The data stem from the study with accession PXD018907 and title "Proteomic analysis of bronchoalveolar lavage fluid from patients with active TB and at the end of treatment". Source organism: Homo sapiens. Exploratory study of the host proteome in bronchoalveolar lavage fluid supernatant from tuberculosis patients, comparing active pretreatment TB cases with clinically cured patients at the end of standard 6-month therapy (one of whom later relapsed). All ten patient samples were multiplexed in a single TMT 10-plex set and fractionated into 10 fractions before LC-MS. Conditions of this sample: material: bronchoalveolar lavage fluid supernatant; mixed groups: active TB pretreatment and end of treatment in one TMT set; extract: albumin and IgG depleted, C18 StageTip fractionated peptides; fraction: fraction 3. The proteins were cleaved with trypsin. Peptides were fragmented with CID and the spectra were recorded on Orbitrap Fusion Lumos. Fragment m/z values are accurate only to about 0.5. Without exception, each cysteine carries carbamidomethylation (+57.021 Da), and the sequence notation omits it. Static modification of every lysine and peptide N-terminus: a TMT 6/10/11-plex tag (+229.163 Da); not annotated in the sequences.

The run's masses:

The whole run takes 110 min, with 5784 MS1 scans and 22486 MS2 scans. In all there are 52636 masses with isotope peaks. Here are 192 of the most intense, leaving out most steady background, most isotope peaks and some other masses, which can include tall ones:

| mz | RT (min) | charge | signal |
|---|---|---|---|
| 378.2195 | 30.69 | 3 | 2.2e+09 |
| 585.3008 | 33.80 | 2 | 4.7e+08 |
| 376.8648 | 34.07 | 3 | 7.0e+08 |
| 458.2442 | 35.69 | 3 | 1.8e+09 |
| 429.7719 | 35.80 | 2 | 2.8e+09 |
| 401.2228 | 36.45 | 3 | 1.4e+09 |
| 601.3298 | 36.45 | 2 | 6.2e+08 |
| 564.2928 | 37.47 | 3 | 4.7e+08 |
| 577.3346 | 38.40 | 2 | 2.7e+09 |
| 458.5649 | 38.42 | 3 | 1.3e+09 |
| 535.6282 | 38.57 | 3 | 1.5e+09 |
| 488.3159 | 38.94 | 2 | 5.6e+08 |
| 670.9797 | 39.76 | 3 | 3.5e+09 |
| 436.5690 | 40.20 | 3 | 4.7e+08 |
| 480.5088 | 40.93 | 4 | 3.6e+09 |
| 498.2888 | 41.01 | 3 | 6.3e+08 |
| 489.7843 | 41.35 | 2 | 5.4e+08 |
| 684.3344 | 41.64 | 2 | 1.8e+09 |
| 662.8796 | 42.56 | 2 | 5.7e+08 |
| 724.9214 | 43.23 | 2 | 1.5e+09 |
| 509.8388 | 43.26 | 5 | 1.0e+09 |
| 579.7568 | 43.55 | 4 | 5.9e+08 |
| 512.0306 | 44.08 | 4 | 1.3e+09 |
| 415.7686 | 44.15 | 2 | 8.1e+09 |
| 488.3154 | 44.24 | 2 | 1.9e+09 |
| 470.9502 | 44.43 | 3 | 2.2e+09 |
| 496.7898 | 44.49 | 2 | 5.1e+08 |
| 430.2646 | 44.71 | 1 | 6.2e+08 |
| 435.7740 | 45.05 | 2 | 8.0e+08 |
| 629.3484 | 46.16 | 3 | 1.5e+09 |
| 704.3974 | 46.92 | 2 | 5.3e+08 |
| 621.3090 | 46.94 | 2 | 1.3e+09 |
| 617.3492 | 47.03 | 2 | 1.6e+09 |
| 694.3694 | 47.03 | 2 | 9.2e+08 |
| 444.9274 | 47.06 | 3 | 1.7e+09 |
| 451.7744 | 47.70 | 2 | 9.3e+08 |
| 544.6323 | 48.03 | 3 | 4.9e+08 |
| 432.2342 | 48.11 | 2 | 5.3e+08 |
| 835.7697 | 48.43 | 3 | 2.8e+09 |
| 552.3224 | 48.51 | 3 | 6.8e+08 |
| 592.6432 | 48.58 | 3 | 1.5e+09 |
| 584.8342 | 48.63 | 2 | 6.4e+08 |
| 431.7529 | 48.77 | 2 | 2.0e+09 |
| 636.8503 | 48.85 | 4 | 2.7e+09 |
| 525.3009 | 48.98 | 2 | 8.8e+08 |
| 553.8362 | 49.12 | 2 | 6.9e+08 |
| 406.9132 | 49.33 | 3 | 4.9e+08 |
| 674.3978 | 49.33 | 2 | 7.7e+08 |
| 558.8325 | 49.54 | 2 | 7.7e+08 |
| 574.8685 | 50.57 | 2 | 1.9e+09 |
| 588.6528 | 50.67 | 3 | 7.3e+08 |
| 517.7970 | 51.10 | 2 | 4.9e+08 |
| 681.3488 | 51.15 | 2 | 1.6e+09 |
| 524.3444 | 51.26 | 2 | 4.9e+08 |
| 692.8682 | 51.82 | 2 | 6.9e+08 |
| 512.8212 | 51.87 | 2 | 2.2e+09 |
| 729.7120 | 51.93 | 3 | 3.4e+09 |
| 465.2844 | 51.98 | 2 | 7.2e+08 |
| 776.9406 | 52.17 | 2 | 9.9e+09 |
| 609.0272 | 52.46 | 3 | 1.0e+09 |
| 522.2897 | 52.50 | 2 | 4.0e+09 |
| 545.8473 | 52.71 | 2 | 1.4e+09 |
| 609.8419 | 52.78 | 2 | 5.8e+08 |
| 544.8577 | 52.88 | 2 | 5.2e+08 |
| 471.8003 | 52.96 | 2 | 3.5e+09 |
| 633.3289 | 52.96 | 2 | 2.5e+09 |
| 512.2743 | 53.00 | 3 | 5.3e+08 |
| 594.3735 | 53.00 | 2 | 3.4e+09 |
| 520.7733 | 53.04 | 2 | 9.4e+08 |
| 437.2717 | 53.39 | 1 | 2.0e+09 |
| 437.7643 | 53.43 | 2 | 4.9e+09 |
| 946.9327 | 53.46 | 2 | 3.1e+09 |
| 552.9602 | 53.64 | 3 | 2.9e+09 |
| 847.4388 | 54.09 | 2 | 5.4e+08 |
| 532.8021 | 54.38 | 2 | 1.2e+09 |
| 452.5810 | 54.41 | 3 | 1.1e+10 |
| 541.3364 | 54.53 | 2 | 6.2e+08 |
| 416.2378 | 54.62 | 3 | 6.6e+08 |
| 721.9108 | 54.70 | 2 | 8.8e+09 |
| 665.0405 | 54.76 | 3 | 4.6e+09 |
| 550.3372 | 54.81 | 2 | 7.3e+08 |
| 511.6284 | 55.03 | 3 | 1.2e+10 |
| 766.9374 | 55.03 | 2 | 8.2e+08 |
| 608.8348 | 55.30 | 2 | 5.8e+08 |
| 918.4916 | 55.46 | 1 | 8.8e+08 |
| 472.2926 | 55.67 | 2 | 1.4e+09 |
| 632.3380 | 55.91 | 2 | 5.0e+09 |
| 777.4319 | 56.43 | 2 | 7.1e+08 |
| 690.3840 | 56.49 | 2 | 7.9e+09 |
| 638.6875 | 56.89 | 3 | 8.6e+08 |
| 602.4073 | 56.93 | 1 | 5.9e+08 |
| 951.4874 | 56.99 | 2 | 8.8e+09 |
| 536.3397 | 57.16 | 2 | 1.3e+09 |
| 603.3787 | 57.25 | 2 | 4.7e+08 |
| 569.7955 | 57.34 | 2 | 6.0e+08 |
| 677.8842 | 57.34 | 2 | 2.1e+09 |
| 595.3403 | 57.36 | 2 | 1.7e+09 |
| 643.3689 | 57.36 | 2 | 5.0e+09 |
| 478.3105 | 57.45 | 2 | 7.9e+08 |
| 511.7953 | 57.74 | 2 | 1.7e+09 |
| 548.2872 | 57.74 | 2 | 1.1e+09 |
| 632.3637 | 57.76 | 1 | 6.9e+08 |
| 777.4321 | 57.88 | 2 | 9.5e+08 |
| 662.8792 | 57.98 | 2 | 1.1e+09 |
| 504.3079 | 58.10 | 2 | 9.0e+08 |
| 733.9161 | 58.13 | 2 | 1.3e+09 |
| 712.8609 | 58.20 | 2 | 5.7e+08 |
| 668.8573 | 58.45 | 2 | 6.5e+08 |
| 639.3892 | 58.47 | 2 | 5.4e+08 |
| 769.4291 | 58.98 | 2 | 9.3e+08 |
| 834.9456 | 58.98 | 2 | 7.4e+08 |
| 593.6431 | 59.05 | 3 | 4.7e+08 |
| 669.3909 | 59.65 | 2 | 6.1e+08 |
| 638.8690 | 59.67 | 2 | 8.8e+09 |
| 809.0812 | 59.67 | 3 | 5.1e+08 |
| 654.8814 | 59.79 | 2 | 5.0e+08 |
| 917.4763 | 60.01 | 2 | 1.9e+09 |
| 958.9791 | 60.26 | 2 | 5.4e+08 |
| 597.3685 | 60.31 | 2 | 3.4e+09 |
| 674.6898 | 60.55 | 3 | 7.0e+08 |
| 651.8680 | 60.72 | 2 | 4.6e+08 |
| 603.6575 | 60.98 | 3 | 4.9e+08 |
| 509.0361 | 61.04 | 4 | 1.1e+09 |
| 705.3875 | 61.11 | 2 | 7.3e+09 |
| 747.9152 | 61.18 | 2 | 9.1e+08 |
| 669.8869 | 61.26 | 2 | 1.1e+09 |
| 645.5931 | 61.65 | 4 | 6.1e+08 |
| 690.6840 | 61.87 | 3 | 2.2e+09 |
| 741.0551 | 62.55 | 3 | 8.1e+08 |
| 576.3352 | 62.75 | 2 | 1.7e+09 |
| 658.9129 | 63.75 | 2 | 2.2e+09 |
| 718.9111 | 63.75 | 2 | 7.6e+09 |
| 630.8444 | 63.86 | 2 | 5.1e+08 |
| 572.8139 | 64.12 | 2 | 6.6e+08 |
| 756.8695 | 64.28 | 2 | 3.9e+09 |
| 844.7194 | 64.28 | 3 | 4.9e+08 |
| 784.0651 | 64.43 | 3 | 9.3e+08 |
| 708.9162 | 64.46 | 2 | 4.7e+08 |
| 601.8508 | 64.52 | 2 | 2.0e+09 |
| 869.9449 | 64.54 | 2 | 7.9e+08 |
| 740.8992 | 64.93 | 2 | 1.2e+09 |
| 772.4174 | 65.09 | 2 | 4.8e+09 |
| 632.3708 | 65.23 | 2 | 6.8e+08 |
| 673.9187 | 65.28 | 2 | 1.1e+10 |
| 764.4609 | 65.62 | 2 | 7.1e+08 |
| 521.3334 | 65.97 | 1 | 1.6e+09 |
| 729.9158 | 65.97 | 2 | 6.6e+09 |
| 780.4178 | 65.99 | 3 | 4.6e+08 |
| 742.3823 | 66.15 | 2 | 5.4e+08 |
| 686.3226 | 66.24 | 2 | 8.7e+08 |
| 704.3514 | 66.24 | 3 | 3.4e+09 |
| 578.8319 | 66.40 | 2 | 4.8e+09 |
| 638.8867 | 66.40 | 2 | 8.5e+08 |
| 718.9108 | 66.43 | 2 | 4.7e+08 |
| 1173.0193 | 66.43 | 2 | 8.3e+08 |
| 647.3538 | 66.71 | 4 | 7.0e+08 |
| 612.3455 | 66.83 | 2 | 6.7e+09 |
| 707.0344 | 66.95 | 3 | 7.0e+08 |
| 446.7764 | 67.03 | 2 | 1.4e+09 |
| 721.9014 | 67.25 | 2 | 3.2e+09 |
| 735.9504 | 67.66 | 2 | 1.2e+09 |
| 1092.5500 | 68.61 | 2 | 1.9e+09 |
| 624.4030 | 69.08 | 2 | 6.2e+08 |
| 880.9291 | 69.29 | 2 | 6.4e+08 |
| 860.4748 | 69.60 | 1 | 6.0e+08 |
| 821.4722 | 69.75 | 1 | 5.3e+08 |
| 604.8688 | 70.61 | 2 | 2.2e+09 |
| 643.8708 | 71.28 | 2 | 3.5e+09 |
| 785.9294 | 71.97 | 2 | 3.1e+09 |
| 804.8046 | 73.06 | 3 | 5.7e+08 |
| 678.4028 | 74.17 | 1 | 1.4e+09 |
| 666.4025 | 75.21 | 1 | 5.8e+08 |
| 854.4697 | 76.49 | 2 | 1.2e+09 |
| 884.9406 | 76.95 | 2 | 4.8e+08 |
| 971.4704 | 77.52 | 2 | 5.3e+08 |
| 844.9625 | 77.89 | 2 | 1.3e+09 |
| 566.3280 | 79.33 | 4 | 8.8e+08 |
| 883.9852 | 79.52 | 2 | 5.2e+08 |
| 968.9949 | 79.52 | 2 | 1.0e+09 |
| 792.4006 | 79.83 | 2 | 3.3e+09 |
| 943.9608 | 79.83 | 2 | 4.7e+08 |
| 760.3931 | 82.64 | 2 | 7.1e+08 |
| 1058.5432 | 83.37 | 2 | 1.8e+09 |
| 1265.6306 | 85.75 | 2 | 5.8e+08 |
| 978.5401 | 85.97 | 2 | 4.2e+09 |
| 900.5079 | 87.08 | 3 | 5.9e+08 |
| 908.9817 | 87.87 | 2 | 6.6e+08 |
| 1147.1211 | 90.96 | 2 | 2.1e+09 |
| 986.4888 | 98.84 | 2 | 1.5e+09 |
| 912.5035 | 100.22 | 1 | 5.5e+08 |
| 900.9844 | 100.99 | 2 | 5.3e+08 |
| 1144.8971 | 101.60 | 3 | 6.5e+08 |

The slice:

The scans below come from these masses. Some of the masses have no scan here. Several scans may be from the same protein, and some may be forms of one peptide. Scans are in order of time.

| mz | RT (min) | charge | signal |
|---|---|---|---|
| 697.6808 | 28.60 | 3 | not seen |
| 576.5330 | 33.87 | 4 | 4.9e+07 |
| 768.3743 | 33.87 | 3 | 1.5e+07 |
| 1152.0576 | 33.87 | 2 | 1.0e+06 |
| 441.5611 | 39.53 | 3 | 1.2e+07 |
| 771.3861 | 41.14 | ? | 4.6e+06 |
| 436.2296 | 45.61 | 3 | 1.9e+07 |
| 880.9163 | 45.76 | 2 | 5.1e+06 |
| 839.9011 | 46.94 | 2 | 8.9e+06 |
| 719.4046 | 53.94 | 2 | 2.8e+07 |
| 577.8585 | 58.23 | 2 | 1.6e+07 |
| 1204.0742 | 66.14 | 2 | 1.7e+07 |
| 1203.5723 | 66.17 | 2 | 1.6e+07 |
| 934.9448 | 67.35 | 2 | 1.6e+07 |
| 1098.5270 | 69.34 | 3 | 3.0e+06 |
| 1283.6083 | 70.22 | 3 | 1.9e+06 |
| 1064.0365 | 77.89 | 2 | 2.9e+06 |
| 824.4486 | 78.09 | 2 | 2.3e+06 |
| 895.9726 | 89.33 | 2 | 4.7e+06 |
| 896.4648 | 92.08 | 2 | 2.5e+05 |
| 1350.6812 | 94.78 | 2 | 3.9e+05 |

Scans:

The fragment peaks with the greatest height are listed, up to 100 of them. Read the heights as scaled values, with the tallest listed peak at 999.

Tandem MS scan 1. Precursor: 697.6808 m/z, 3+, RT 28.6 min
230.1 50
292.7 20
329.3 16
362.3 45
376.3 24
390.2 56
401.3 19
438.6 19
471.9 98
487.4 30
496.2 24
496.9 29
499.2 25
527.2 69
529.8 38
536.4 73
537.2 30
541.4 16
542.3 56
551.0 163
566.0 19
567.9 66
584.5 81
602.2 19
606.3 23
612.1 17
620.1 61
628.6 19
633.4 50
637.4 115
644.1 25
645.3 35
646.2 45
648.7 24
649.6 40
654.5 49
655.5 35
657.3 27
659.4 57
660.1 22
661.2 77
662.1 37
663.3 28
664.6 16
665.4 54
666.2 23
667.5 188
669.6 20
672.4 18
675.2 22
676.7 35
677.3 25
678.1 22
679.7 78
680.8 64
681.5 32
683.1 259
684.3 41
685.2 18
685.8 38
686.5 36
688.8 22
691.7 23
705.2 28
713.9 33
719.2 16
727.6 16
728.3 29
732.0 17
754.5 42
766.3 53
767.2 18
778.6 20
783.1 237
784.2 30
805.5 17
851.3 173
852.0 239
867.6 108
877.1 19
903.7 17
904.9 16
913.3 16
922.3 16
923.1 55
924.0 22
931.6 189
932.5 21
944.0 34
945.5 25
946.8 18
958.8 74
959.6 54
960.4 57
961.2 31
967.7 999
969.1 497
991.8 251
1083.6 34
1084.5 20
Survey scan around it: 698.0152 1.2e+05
Top hit: CHGVTCRPQETCK 99%
Marked peaks: 376.3 = y1, 536.4 = y2, 637.4 = y3, 991.8 = y6, 783.1 = y11^2+, 851.3 = y12^2+, 390.2 = b1, 527.2 = b2, 584.5 = b3, 683.1 = b4, 551.0 = b7^2+, 684.3 = b4 iso1

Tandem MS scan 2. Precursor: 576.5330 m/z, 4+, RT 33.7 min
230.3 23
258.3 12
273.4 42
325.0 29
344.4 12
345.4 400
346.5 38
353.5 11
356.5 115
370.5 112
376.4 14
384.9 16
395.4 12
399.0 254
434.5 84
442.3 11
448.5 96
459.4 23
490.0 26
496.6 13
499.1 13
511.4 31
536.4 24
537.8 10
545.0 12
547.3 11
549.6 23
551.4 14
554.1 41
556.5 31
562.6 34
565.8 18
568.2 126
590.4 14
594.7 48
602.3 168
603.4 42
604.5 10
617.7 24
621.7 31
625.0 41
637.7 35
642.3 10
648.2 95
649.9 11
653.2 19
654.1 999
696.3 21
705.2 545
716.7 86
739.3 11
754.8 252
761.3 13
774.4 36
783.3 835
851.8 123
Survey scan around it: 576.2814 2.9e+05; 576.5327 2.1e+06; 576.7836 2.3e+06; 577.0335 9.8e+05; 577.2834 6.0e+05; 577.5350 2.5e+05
Relative to scan 1, this peptide measures about 212.08 Da heavier. The peaks in common include scan 1's y2 and y11^2+. Moved by the same mass: that scan's b1 to 602.3 (b3 here).
Top hit: DPCHGVTCRPQETCK 99%
Marked peaks: 536.4 = y2, 705.2 = y9^2+, 754.8 = y10^2+, 783.3 = y11^2+, 851.8 = y12^2+, 568.2 = y12^3+, 345.4 = b1, 602.3 = b3, 370.5 = b4^2+, 399.0 = b5^2+, 448.5 = b6^2+, 490.0 = b7-H2O^2+, 654.1 = y14^3+ or y8^2+, 603.4 = b3 iso1

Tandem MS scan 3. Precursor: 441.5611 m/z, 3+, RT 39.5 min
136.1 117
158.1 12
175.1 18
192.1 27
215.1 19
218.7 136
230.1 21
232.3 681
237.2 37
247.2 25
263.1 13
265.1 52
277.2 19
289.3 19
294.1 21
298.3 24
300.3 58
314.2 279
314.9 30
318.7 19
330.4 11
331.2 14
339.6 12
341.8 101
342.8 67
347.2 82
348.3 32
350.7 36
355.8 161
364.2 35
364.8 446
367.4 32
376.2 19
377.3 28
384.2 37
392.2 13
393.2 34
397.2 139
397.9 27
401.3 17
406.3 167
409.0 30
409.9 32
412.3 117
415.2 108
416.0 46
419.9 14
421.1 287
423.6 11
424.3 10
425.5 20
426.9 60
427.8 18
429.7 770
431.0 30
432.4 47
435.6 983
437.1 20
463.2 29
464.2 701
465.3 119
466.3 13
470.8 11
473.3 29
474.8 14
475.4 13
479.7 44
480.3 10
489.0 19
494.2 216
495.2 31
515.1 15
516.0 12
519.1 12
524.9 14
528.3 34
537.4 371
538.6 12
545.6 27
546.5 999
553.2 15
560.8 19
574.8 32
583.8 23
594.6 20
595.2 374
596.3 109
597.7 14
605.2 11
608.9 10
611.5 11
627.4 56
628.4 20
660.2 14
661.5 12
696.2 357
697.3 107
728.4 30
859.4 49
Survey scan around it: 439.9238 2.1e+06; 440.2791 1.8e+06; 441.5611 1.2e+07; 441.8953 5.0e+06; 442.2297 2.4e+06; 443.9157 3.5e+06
Top hit: PHYTTFDGR 99%
Marked peaks: 347.2 = y3, 494.2 = y4, 595.2 = y5, 298.3 = y5^2+, 696.2 = y6, 859.4 = y7, 464.2 = b2, 627.4 = b3, 314.2 = b3^2+, 728.4 = b4, 364.8 = b4^2+, 415.2 = b5^2+, 546.5 = b7^2+, 574.8 = b8^2+, 355.8 = b4-H2O^2+, 406.3 = b5-H2O^2+, 537.4 = b7-H2O^2+, 435.6 = p-H2O^3+, 136.1 = immonium Y, 465.3 = b2 iso1, 495.2 = y4 iso1, 596.3 = y5 iso1, 628.4 = b3 iso1, 697.3 = y6 iso1

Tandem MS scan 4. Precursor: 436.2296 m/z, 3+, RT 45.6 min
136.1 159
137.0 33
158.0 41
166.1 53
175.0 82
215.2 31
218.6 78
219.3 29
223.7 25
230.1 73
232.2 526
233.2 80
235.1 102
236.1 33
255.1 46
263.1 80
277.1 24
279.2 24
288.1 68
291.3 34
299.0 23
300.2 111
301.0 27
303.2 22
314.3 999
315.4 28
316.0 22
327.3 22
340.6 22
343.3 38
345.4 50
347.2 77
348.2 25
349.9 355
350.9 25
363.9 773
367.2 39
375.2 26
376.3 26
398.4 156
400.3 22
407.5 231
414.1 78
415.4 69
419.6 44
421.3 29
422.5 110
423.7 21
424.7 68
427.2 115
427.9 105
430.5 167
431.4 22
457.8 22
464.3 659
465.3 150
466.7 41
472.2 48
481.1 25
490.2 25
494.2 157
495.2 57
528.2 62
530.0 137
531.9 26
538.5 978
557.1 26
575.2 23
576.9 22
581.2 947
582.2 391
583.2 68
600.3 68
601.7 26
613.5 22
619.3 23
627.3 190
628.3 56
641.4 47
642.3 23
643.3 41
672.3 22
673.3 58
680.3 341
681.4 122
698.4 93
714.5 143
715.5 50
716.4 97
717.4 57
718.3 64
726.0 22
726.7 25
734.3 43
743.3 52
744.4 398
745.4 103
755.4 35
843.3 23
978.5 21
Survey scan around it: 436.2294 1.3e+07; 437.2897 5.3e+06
Top hit: PHYVSFDGR 99%
Marked peaks: 175.0 = y1, 232.2 = y2, 347.2 = y3, 494.2 = y4, 581.2 = y5, 680.3 = y6, 422.5 = y7^2+, 464.3 = b2, 627.3 = b3, 314.3 = b3^2+, 363.9 = b4^2+, 407.5 = b5^2+, 538.5 = b7^2+, 398.4 = b5-H2O^2+, 430.5 = p-H2O^3+, 136.1 = immonium Y, 465.3 = b2 iso1, 495.2 = y4 iso1, 582.2 = y5 iso1, 628.3 = b3 iso1, 681.4 = y6 iso1

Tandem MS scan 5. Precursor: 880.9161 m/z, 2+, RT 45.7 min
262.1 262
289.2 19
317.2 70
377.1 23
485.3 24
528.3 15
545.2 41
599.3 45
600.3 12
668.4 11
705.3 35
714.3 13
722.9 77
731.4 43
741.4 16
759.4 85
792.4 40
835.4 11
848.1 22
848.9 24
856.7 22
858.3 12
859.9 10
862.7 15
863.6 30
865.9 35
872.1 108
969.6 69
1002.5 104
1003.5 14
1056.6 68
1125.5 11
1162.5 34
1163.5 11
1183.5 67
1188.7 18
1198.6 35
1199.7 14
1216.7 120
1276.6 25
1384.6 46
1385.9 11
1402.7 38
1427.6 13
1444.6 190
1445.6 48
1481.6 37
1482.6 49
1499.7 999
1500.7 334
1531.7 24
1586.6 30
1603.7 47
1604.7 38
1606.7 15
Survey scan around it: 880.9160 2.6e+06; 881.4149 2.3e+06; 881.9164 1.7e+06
Top hit: SPANCPLSCPAN[Deamidated]SR 99%
Marked peaks: 262.1 = y2, 377.1 = y3, 545.2 = y5, 705.3 = y6, 792.4 = y7, 1002.5 = y9, 1162.5 = y10, 1276.6 = y11, 1444.6 = y13, 722.9 = y13^2+, 317.2 = b1, 485.3 = b3, 599.3 = b4, 759.4 = b5, 969.6 = b7, 1056.6 = b8, 1216.7 = b9, 1384.6 = b11, 1499.7 = b12, 1586.6 = b13, 741.4 = b5-H2O, 1198.6 = b9-H2O, 1481.6 = b12-H2O, 1482.6 = b12-NH3, 289.2 = a1, 731.4 = a5, 872.1 = p-H2O^2+, 600.3 = b4 iso1, 1003.5 = y9 iso1, 1163.5 = y10 iso1, 1445.6 = y13 iso1, 1500.7 = b12 iso1

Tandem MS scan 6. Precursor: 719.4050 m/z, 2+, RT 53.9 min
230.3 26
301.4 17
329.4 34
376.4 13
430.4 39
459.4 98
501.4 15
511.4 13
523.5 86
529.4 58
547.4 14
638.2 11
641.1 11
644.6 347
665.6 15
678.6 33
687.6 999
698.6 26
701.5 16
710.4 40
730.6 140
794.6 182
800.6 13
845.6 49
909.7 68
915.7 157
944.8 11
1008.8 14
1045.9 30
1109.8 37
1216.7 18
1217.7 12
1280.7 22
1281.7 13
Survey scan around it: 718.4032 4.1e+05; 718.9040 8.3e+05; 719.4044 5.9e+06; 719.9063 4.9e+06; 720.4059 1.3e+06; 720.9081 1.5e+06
Top hit: VTVN[Deamidated]GVDM[Oxidation]K 99%
Marked peaks: 376.4 = y1, 523.5 = y2, 794.6 = y5, 909.7 = y6, 1109.8 = y8, 329.4 = b1, 430.4 = b2, 529.4 = b3, 644.6 = b4, 701.5 = b5, 800.6 = b6, 915.7 = b7, 1045.9 = b8-NH3, 710.4 = p-H2O^2+

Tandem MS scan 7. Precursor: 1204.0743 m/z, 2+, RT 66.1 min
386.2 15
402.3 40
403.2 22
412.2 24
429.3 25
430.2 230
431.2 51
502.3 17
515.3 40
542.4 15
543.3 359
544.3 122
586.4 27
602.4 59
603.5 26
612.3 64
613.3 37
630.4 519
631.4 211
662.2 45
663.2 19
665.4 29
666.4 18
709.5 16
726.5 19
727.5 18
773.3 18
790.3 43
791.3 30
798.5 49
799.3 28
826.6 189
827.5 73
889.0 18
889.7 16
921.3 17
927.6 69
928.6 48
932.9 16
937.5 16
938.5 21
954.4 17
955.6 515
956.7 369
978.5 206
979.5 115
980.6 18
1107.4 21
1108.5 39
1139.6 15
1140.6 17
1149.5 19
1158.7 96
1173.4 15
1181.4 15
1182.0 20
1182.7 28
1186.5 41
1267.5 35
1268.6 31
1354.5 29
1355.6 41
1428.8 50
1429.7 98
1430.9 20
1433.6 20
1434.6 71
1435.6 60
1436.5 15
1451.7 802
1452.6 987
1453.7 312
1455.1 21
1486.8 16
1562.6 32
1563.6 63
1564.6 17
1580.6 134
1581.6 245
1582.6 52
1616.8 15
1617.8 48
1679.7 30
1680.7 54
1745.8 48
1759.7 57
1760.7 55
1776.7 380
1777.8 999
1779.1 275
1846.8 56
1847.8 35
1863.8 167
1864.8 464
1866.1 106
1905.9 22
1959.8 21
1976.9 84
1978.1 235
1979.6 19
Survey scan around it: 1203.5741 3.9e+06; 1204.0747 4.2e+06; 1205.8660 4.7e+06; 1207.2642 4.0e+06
Top hit: TVLSPVEPSCEGMQCAAGQR with an M+1 precursor 95%
Marked peaks: 431.2 = y4, 502.3 = y5, 662.2 = y6, 790.3 = y7, 978.5 = y9, 1107.4 = y10, 1267.5 = y11, 1354.5 = y12, 1451.7 = y13, 1580.6 = y14, 1679.7 = y15, 1776.7 = y16, 1863.8 = y17, 1976.9 = y18, 430.2 = b2, 543.3 = b3, 630.4 = b4, 826.6 = b6, 955.6 = b7, 1139.6 = b9, 1428.8 = b11, 1616.8 = b13, 1433.6 = y13-H2O, 1434.6 = y13-NH3, 1562.6 = y14-H2O, 1563.6 = y14-NH3, 1759.7 = y16-NH3, 1846.8 = y17-NH3, 1959.8 = y18-NH3, 412.2 = b2-H2O, 612.3 = b4-H2O, 709.5 = b5-H2O, 938.5 = b7-NH3, 402.3 = a2, 515.3 = a3, 602.4 = a4, 798.5 = a6, 927.6 = a7, 544.3 = b3 iso1, 631.4 = b4 iso1, 663.2 = y6 iso1, 827.5 = b6 iso1, 956.7 = b7 iso1, 979.5 = y9 iso1, 1268.6 = y11 iso1, 1435.6 = y13-NH3 iso1, 1564.6 = y14-NH3 iso1, 1760.7 = y16-NH3 iso1, 1847.8 = y17-NH3 iso1

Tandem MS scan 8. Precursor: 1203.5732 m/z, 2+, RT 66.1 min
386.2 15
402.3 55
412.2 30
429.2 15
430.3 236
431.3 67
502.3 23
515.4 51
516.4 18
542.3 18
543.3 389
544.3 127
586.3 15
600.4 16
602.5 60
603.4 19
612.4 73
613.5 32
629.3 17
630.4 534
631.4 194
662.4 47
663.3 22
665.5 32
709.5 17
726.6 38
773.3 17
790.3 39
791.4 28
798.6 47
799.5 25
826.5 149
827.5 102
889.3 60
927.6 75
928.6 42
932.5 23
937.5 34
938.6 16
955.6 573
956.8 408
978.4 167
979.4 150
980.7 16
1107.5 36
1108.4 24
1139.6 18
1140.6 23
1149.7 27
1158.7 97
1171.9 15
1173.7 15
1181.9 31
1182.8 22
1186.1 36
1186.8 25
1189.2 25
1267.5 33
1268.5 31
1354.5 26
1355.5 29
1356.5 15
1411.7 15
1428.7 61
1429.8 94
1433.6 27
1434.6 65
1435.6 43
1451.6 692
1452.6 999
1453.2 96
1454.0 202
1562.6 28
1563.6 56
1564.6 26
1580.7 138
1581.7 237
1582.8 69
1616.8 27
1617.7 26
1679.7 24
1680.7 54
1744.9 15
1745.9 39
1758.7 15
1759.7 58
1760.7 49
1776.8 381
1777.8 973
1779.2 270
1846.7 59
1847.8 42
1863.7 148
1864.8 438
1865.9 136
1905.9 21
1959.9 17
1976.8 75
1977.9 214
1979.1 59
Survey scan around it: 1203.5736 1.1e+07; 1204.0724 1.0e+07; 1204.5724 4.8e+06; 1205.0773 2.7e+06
Top hit: TVLSPVEPSCEGMQCAAGQR 99%
Marked peaks: 502.3 = y5, 662.4 = y6, 790.3 = y7, 978.4 = y9, 1107.5 = y10, 1267.5 = y11, 1354.5 = y12, 1451.6 = y13, 1580.7 = y14, 1679.7 = y15, 1776.8 = y16, 1863.7 = y17, 932.5 = y17^2+, 1976.8 = y18, 430.3 = b2, 543.3 = b3, 630.4 = b4, 826.5 = b6, 955.6 = b7, 1428.7 = b11, 1616.8 = b13, 1744.9 = b14, 1433.6 = y13-H2O, 1434.6 = y13-NH3, 1562.6 = y14-H2O, 1563.6 = y14-NH3, 1759.7 = y16-NH3, 1846.7 = y17-NH3, 1959.9 = y18-NH3, 412.2 = b2-H2O, 612.4 = b4-H2O, 937.5 = b7-H2O, 402.3 = a2, 515.4 = a3, 602.5 = a4, 798.6 = a6, 927.6 = a7, 544.3 = b3 iso1, 613.5 = b4-H2O iso1, 631.4 = b4 iso1, 663.3 = y6 iso1, 827.5 = b6 iso1, 938.6 = b7-H2O iso1, 956.8 = b7 iso1, 1108.4 = y10 iso1, 1268.5 = y11 iso1, 1435.6 = y13-NH3 iso1, 1564.6 = y14-NH3 iso1, 1617.7 = b13 iso1, 1760.7 = y16-NH3 iso1, 1847.8 = y17-NH3 iso1

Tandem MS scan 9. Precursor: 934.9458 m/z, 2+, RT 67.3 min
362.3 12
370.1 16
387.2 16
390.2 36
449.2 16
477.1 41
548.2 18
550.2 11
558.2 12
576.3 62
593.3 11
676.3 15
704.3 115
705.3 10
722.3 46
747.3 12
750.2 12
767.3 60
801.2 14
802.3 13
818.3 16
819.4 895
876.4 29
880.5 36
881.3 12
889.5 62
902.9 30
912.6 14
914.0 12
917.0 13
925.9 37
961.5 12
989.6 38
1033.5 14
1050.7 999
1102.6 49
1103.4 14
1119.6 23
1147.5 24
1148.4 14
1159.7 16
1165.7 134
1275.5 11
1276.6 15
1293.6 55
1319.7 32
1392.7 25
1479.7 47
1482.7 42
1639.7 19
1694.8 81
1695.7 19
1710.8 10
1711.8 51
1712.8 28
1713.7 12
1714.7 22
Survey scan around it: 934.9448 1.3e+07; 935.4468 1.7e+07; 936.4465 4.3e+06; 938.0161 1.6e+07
Top hit: CSVQN[Deamidated]GLLGCYPDR 99%
Marked peaks: 387.2 = y3, 767.3 = y6, 880.5 = y7, 1050.7 = y9, 1165.7 = y10, 1293.6 = y11, 1392.7 = y12, 1479.7 = y13, 390.2 = b1, 477.1 = b2, 576.3 = b3, 704.3 = b4, 819.4 = b5, 876.4 = b6, 989.6 = b7, 1102.6 = b8, 1319.7 = b10, 1482.7 = b11, 1694.8 = b13, 1147.5 = y10-H2O, 925.9 = p-H2O^2+, 705.3 = b4 iso1, 881.3 = y7 iso1, 1103.4 = b8 iso1, 1695.7 = b13 iso1

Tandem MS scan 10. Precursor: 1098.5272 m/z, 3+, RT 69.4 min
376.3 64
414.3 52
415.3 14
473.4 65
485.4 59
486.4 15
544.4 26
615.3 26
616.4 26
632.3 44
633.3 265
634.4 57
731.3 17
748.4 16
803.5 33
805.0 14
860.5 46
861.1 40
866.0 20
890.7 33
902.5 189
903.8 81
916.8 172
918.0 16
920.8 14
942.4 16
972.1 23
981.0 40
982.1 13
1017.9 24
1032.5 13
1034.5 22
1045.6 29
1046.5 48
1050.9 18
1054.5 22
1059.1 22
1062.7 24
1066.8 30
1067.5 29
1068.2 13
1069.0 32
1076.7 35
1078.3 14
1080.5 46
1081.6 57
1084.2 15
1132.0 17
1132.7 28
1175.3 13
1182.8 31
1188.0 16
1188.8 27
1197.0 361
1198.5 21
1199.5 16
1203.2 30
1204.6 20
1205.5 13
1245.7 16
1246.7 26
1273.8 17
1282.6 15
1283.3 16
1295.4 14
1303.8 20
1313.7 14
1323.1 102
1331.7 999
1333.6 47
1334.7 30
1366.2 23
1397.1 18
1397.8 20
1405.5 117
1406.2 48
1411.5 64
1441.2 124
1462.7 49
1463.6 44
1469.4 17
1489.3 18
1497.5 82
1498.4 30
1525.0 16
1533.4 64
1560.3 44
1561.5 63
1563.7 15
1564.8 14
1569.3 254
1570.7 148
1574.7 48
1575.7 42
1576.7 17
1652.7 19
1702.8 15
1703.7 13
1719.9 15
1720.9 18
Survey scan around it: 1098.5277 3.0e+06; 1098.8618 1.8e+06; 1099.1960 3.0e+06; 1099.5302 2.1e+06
Top hit: ALAFGNSWQEETRPGCGATEPGDCPK 99%
Marked peaks: 376.3 = y1, 473.4 = y2, 633.3 = y3, 902.5 = y6, 1574.7 = y13, 866.0 = y14^2+, 916.8 = y15^2+, 981.0 = y16^2+, 1045.6 = y17^2+, 1331.7 = y22^2+, 1405.5 = y23^2+, 1497.5 = y25^2+, 414.3 = b2, 485.4 = b3, 632.3 = b4, 803.5 = b6, 890.7 = b7, 1076.7 = b8, 1204.6 = b9, 1333.6 = b10, 1462.7 = b11, 1719.9 = b13, 860.5 = b13^2+, 1081.6 = b18^2+, 1197.0 = b20^2+, 415.3 = b2 iso1, 486.4 = b3 iso1, 634.4 = y3 iso1, 1205.5 = b9 iso1, 1334.7 = b10 iso1, 1463.6 = b11 iso1, 1575.7 = y13 iso1, 1720.9 = b13 iso1

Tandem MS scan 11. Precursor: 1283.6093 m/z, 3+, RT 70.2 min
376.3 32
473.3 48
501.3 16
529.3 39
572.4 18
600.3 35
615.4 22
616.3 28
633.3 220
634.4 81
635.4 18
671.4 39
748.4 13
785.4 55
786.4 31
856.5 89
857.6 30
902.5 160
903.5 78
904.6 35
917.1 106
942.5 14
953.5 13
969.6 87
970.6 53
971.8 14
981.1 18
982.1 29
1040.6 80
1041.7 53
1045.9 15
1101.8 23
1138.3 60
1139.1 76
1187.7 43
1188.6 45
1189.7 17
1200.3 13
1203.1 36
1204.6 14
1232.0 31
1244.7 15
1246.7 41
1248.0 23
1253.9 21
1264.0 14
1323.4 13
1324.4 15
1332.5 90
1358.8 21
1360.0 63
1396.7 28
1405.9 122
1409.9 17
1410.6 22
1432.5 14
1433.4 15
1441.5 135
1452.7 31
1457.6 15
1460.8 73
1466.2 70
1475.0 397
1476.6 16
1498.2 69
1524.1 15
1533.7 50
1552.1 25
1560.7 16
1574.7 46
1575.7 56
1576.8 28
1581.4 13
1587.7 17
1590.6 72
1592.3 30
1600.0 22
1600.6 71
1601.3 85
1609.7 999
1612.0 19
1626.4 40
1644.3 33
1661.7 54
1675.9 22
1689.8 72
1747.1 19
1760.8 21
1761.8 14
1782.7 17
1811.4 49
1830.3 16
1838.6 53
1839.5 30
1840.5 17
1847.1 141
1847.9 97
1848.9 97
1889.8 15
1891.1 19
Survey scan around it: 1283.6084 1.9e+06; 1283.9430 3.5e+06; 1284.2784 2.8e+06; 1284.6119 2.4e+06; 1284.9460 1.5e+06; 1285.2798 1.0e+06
Compared with scan 10, this peptide measures about 555.25 Da heavier. Shared peaks include that scan's y1, y2, y3, y6 and y13. Moved by the same mass, divided by the ion's charge: scan 10's b2 to 969.6 (b9 here), b3 to 1040.6 (b10 here), b4 to 1187.7 (b11 here), b6 to 1358.8 (b13 here), b13^2+ to 1138.3 (b20^2+ here).
Top hit: GGGQAANALAFGNSWQEETRPGCGATEPGDCPK 99%
Marked peaks: 376.3 = y1, 473.3 = y2, 633.3 = y3, 902.5 = y6, 1574.7 = y13, 529.3 = b4, 600.3 = b5, 671.4 = b6, 785.4 = b7, 856.5 = b8, 969.6 = b9, 1040.6 = b10, 1187.7 = b11, 1244.7 = b12, 1358.8 = b13, 1138.3 = b20^2+, 615.4 = y3-H2O, 634.4 = y3 iso1, 786.4 = b7 iso1, 857.6 = b8 iso1, 903.5 = y6 iso1, 970.6 = b9 iso1, 1041.7 = b10 iso1, 1575.7 = y13 iso1

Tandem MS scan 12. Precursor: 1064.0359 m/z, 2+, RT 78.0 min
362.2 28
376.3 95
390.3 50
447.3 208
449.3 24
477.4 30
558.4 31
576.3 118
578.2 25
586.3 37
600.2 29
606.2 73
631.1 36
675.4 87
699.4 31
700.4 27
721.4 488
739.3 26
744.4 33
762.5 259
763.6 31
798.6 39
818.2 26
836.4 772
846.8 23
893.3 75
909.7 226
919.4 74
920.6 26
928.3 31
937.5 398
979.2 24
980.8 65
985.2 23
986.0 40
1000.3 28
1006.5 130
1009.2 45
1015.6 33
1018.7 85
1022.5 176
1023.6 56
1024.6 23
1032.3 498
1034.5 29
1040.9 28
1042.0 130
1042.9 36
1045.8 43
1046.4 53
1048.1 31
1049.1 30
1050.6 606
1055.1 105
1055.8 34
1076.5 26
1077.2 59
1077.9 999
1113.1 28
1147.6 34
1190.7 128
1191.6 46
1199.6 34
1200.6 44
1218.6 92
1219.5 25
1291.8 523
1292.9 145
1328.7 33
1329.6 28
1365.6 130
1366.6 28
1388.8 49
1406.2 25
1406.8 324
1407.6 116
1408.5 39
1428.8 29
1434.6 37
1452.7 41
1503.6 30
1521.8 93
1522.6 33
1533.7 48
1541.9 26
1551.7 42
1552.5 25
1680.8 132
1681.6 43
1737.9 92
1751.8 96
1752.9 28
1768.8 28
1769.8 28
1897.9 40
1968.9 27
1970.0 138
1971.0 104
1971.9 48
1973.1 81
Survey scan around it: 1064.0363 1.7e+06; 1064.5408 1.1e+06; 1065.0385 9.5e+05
Top hit: CSEDDTLPAFSVEAK 99%
Marked peaks: 376.3 = y1, 447.3 = y2, 576.3 = y3, 675.4 = y4, 762.5 = y5, 909.7 = y6, 1190.7 = y9, 1291.8 = y10, 1406.8 = y11, 1521.8 = y12, 1737.9 = y14, 390.3 = b1, 477.4 = b2, 606.2 = b3, 721.4 = b4, 836.4 = b5, 937.5 = b6, 1050.6 = b7, 1147.6 = b8, 1218.6 = b9, 1365.6 = b10, 1452.7 = b11, 1551.7 = b12, 1680.8 = b13, 1751.8 = b14, 558.4 = y3-H2O, 744.4 = y5-H2O, 1388.8 = y11-H2O, 919.4 = b6-H2O, 1200.6 = b9-H2O, 1434.6 = b11-H2O, 1533.7 = b12-H2O, 362.2 = a1, 449.3 = a2, 1022.5 = a7, 1055.1 = p-H2O^2+, 763.6 = y5 iso1, 1191.6 = y9 iso1, 1219.5 = b9 iso1, 1292.9 = y10 iso1, 1366.6 = b10 iso1, 1407.6 = y11 iso1, 1522.6 = y12 iso1, 1552.5 = b12 iso1, 1681.6 = b13 iso1, 1752.9 = b14 iso1

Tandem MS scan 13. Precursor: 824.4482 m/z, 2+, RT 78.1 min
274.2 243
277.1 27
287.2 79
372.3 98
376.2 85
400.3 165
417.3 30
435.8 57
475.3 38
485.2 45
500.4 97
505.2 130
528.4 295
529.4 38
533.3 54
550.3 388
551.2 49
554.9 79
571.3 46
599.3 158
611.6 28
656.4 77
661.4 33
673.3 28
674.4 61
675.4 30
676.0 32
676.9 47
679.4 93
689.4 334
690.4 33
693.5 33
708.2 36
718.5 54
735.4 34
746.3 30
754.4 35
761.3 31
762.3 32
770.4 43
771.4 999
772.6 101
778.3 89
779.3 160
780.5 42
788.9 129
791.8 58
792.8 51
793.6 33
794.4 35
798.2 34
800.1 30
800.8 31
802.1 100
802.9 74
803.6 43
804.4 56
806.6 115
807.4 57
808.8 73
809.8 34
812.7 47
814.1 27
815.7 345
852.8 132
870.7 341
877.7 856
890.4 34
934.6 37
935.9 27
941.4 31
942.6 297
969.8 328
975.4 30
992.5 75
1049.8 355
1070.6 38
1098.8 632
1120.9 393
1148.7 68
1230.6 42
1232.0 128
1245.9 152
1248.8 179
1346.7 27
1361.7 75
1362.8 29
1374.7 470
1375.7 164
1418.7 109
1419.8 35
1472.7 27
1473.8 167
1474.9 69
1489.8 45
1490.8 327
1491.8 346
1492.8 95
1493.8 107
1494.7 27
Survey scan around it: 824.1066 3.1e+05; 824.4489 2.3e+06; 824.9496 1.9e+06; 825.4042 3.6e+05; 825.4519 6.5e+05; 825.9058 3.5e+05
Top hit: GLQAGDVVEFEVR 99%
Marked peaks: 274.2 = y2, 550.3 = y4, 679.4 = y5, 778.3 = y6, 877.7 = y7, 992.5 = y8, 1049.8 = y9, 1120.9 = y10, 1248.8 = y11, 1361.7 = y12, 287.2 = b1, 400.3 = b2, 528.4 = b3, 599.3 = b4, 656.4 = b5, 771.4 = b6, 870.7 = b7, 969.8 = b8, 1098.8 = b9, 1245.9 = b10, 1374.7 = b11, 1473.8 = b12, 533.3 = y4-NH3, 661.4 = y5-H2O, 1230.6 = y11-H2O, 754.4 = b6-NH3, 372.3 = a2, 500.4 = a3, 815.7 = p-H2O^2+, 529.4 = b3 iso1, 551.2 = y4 iso1, 772.6 = b6 iso1, 1362.8 = y12 iso1, 1375.7 = b11 iso1, 1474.9 = b12 iso1

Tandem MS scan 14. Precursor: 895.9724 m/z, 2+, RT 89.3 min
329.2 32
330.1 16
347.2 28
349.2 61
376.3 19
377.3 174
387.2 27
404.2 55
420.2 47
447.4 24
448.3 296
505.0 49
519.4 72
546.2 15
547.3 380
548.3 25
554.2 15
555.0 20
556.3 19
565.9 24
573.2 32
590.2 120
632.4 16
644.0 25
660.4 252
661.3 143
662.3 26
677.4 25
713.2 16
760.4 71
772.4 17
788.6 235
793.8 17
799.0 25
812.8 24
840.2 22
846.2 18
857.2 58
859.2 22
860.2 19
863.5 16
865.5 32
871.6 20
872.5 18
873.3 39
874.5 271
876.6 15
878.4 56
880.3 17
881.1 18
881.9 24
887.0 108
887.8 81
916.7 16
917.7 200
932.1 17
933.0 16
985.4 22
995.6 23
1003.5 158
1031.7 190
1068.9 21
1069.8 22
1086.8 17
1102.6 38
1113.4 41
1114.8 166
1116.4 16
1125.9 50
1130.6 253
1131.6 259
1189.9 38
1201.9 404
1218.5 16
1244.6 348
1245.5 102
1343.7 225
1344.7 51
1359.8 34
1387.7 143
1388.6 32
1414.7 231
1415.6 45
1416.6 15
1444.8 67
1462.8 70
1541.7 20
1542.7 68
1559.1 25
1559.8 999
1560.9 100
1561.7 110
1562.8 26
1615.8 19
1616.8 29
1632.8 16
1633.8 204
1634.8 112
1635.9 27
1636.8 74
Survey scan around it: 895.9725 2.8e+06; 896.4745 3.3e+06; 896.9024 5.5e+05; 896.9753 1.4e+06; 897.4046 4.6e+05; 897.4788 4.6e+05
Top hit: FAVLQENVAWGN[Deamidated]GR 99%
Marked peaks: 347.2 = y3, 404.2 = y4, 590.2 = y5, 760.4 = y7, 874.5 = y8, 1003.5 = y9, 1131.6 = y10, 1244.6 = y11, 1343.7 = y12, 1414.7 = y13, 377.3 = b1, 448.3 = b2, 547.3 = b3, 660.4 = b4, 788.6 = b5, 917.7 = b6, 1031.7 = b7, 1130.6 = b8, 1387.7 = b10, 1444.8 = b11, 1559.8 = b12, 1616.8 = b13, 329.2 = y3-H2O, 387.2 = y4-NH3, 573.2 = y5-NH3, 985.4 = y9-H2O, 1541.7 = b12-H2O, 1542.7 = b12-NH3, 349.2 = a1, 420.2 = a2, 519.4 = a3, 1102.6 = a8, 1359.8 = a10, 887.0 = p-H2O^2+, 548.3 = b3 iso1, 1245.5 = y11 iso1, 1344.7 = y12 iso1, 1388.6 = b10 iso1, 1415.6 = y13 iso1, 1560.9 = b12 iso1

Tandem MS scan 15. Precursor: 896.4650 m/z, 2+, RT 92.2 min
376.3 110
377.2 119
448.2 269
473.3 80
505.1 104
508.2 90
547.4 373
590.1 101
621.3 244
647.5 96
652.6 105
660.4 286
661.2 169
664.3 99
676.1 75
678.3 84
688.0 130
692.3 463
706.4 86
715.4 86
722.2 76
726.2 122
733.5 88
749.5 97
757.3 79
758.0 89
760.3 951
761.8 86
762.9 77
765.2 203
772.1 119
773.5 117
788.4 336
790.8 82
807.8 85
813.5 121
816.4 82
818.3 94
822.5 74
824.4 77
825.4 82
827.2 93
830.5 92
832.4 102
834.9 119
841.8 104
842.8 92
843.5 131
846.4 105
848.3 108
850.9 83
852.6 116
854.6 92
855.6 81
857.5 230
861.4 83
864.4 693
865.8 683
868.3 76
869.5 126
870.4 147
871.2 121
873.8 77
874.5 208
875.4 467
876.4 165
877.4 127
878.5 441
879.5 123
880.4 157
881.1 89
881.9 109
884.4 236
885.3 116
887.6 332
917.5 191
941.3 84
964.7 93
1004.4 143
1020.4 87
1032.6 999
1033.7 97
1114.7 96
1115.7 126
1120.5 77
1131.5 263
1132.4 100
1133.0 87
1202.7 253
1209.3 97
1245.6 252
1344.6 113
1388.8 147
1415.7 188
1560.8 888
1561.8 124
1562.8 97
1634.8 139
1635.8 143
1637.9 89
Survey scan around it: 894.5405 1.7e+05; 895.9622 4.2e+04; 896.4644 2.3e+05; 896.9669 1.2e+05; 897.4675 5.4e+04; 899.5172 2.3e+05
Compared with scan 14, this peptide measures about 0.99 Da heavier. The peaks in common include scan 14's b1, b2, b3, b4, b5, b6, y5 and y7.
Top hit: FAVLQEN[Deamidated]VAWGN[Deamidated]GR 99%
Marked peaks: 590.1 = y5, 760.3 = y7, 875.4 = y8, 1004.4 = y9, 1245.6 = y11, 1344.6 = y12, 1415.7 = y13, 377.2 = b1, 448.2 = b2, 547.4 = b3, 660.4 = b4, 788.4 = b5, 917.5 = b6, 1032.6 = b7, 1131.5 = b8, 1202.7 = b9, 1388.8 = b10, 1560.8 = b12, 887.6 = p-H2O^2+, 876.4 = y8 iso1, 1033.7 = b7 iso1, 1132.4 = b8 iso1, 1561.8 = b12 iso1

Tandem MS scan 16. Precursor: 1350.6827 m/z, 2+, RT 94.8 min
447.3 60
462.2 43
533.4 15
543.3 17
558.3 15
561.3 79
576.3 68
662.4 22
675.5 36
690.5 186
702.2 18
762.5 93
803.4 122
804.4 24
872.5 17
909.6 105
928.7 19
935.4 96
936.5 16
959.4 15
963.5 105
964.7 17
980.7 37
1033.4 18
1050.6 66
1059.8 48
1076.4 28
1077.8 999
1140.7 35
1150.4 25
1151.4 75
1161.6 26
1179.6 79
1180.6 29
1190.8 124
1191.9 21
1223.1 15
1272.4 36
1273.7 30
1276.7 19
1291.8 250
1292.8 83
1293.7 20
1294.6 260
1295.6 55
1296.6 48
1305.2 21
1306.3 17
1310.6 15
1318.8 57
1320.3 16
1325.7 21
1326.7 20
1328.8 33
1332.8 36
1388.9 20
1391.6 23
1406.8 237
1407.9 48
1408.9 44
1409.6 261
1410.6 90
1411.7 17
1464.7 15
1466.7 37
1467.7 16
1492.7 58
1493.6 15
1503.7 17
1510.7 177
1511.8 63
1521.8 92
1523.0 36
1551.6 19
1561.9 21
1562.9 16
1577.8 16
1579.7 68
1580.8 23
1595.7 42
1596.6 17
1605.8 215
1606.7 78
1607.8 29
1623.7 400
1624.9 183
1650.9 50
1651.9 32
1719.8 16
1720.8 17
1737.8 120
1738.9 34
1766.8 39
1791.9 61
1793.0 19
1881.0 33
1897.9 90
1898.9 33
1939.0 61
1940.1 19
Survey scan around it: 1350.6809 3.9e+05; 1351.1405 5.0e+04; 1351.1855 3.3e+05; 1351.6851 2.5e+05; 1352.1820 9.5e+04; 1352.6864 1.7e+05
Compared with scan 12, this peptide measures about 573.29 Da heavier. Shared peaks include scan 12's y4, y5, y6, y9, y10, y11, y12 and y14. Moved by the same mass: scan 12's b1 to 963.5 (b6 here), b2 to 1050.6 (b7 here), b3 to 1179.6 (b8 here), b4 to 1294.6 (b9 here), b5 to 1409.6 (b10 here).
Top hit: TMVELCSEDDTLPAFSVEAK 99%
Marked peaks: 447.3 = y2, 576.3 = y3, 675.5 = y4, 762.5 = y5, 909.6 = y6, 980.7 = y7, 1077.8 = y8, 1190.8 = y9, 1291.8 = y10, 1406.8 = y11, 1521.8 = y12, 1650.9 = y13, 1737.8 = y14, 1897.9 = y15, 462.2 = b2, 561.3 = b3, 690.5 = b4, 803.4 = b5, 963.5 = b6, 1050.6 = b7, 1179.6 = b8, 1294.6 = b9, 1409.6 = b10, 1510.7 = b11, 1623.7 = b12, 1791.9 = b14, 1939.0 = b15, 1273.7 = y10-H2O, 1388.9 = y11-H2O, 1881.0 = y15-NH3, 1161.6 = b8-H2O, 1391.6 = b10-H2O, 1492.7 = b11-H2O, 1605.8 = b12-H2O, 533.4 = a3, 662.4 = a4, 935.4 = a6, 804.4 = b5 iso1, 964.7 = b6 iso1, 1180.6 = b8 iso1, 1191.9 = y9 iso1, 1292.8 = y10 iso1, 1295.6 = b9 iso1, 1407.9 = y11 iso1, 1410.6 = b10 iso1, 1493.6 = b11-H2O iso1, 1511.8 = b11 iso1, 1606.7 = b12-H2O iso1, 1624.9 = b12 iso1, 1651.9 = y13 iso1, 1738.9 = y14 iso1, 1793.0 = b14 iso1, 1898.9 = y15 iso1, 1940.1 = b15 iso1

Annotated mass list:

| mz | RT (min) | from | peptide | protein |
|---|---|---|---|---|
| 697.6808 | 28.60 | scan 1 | CHGVTCRPQETCK | FCGBP |
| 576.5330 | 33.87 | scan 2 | DPCHGVTCRPQETCK | FCGBP |
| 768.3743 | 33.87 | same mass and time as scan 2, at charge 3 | DPCHGVTCRPQETCK | FCGBP |
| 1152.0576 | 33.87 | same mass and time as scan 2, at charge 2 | DPCHGVTCRPQETCK | FCGBP |
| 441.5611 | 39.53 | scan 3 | PHYTTFDGR | FCGBP |
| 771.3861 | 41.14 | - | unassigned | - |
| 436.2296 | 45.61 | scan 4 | PHYVSFDGR | FCGBP |
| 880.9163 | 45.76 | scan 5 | SPANCPLSCPAN[Deamidated]SR | FCGBP |
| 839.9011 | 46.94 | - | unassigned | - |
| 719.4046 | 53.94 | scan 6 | VTVN[Deamidated]GVDM[Oxidation]K | FCGBP |
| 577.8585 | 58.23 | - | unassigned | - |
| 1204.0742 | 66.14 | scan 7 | TVLSPVEPSCEGMQCAAGQR with an M+1 precursor | FCGBP |
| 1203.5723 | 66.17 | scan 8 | TVLSPVEPSCEGMQCAAGQR | FCGBP |
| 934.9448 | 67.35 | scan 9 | CSVQN[Deamidated]GLLGCYPDR | FCGBP |
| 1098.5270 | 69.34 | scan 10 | ALAFGNSWQEETRPGCGATEPGDCPK | FCGBP |
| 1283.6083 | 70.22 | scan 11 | GGGQAANALAFGNSWQEETRPGCGATEPGDCPK | FCGBP |
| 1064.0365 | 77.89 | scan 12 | CSEDDTLPAFSVEAK | FCGBP |
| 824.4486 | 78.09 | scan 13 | GLQAGDVVEFEVR | FCGBP |
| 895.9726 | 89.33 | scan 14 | FAVLQENVAWGN[Deamidated]GR | FCGBP |
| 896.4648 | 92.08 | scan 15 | FAVLQEN[Deamidated]VAWGN[Deamidated]GR | FCGBP |
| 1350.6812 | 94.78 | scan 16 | TMVELCSEDDTLPAFSVEAK | FCGBP |

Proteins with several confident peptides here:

- Scans 1, 2, 3, 4, 5, 6, 7, 8, 9, 10, 11, 12, 13, 14, 15 and 16: 14 peptides of IgGFc-binding protein (FCGBP, Q9Y6R7). These scans cover residues 288-300, 435-454, 478-486, 497-516, 737-750, 847-860, 870-878, 1018-1050, 1291-1304, 1329-1337 and 1643-1657 of its 5405 residues.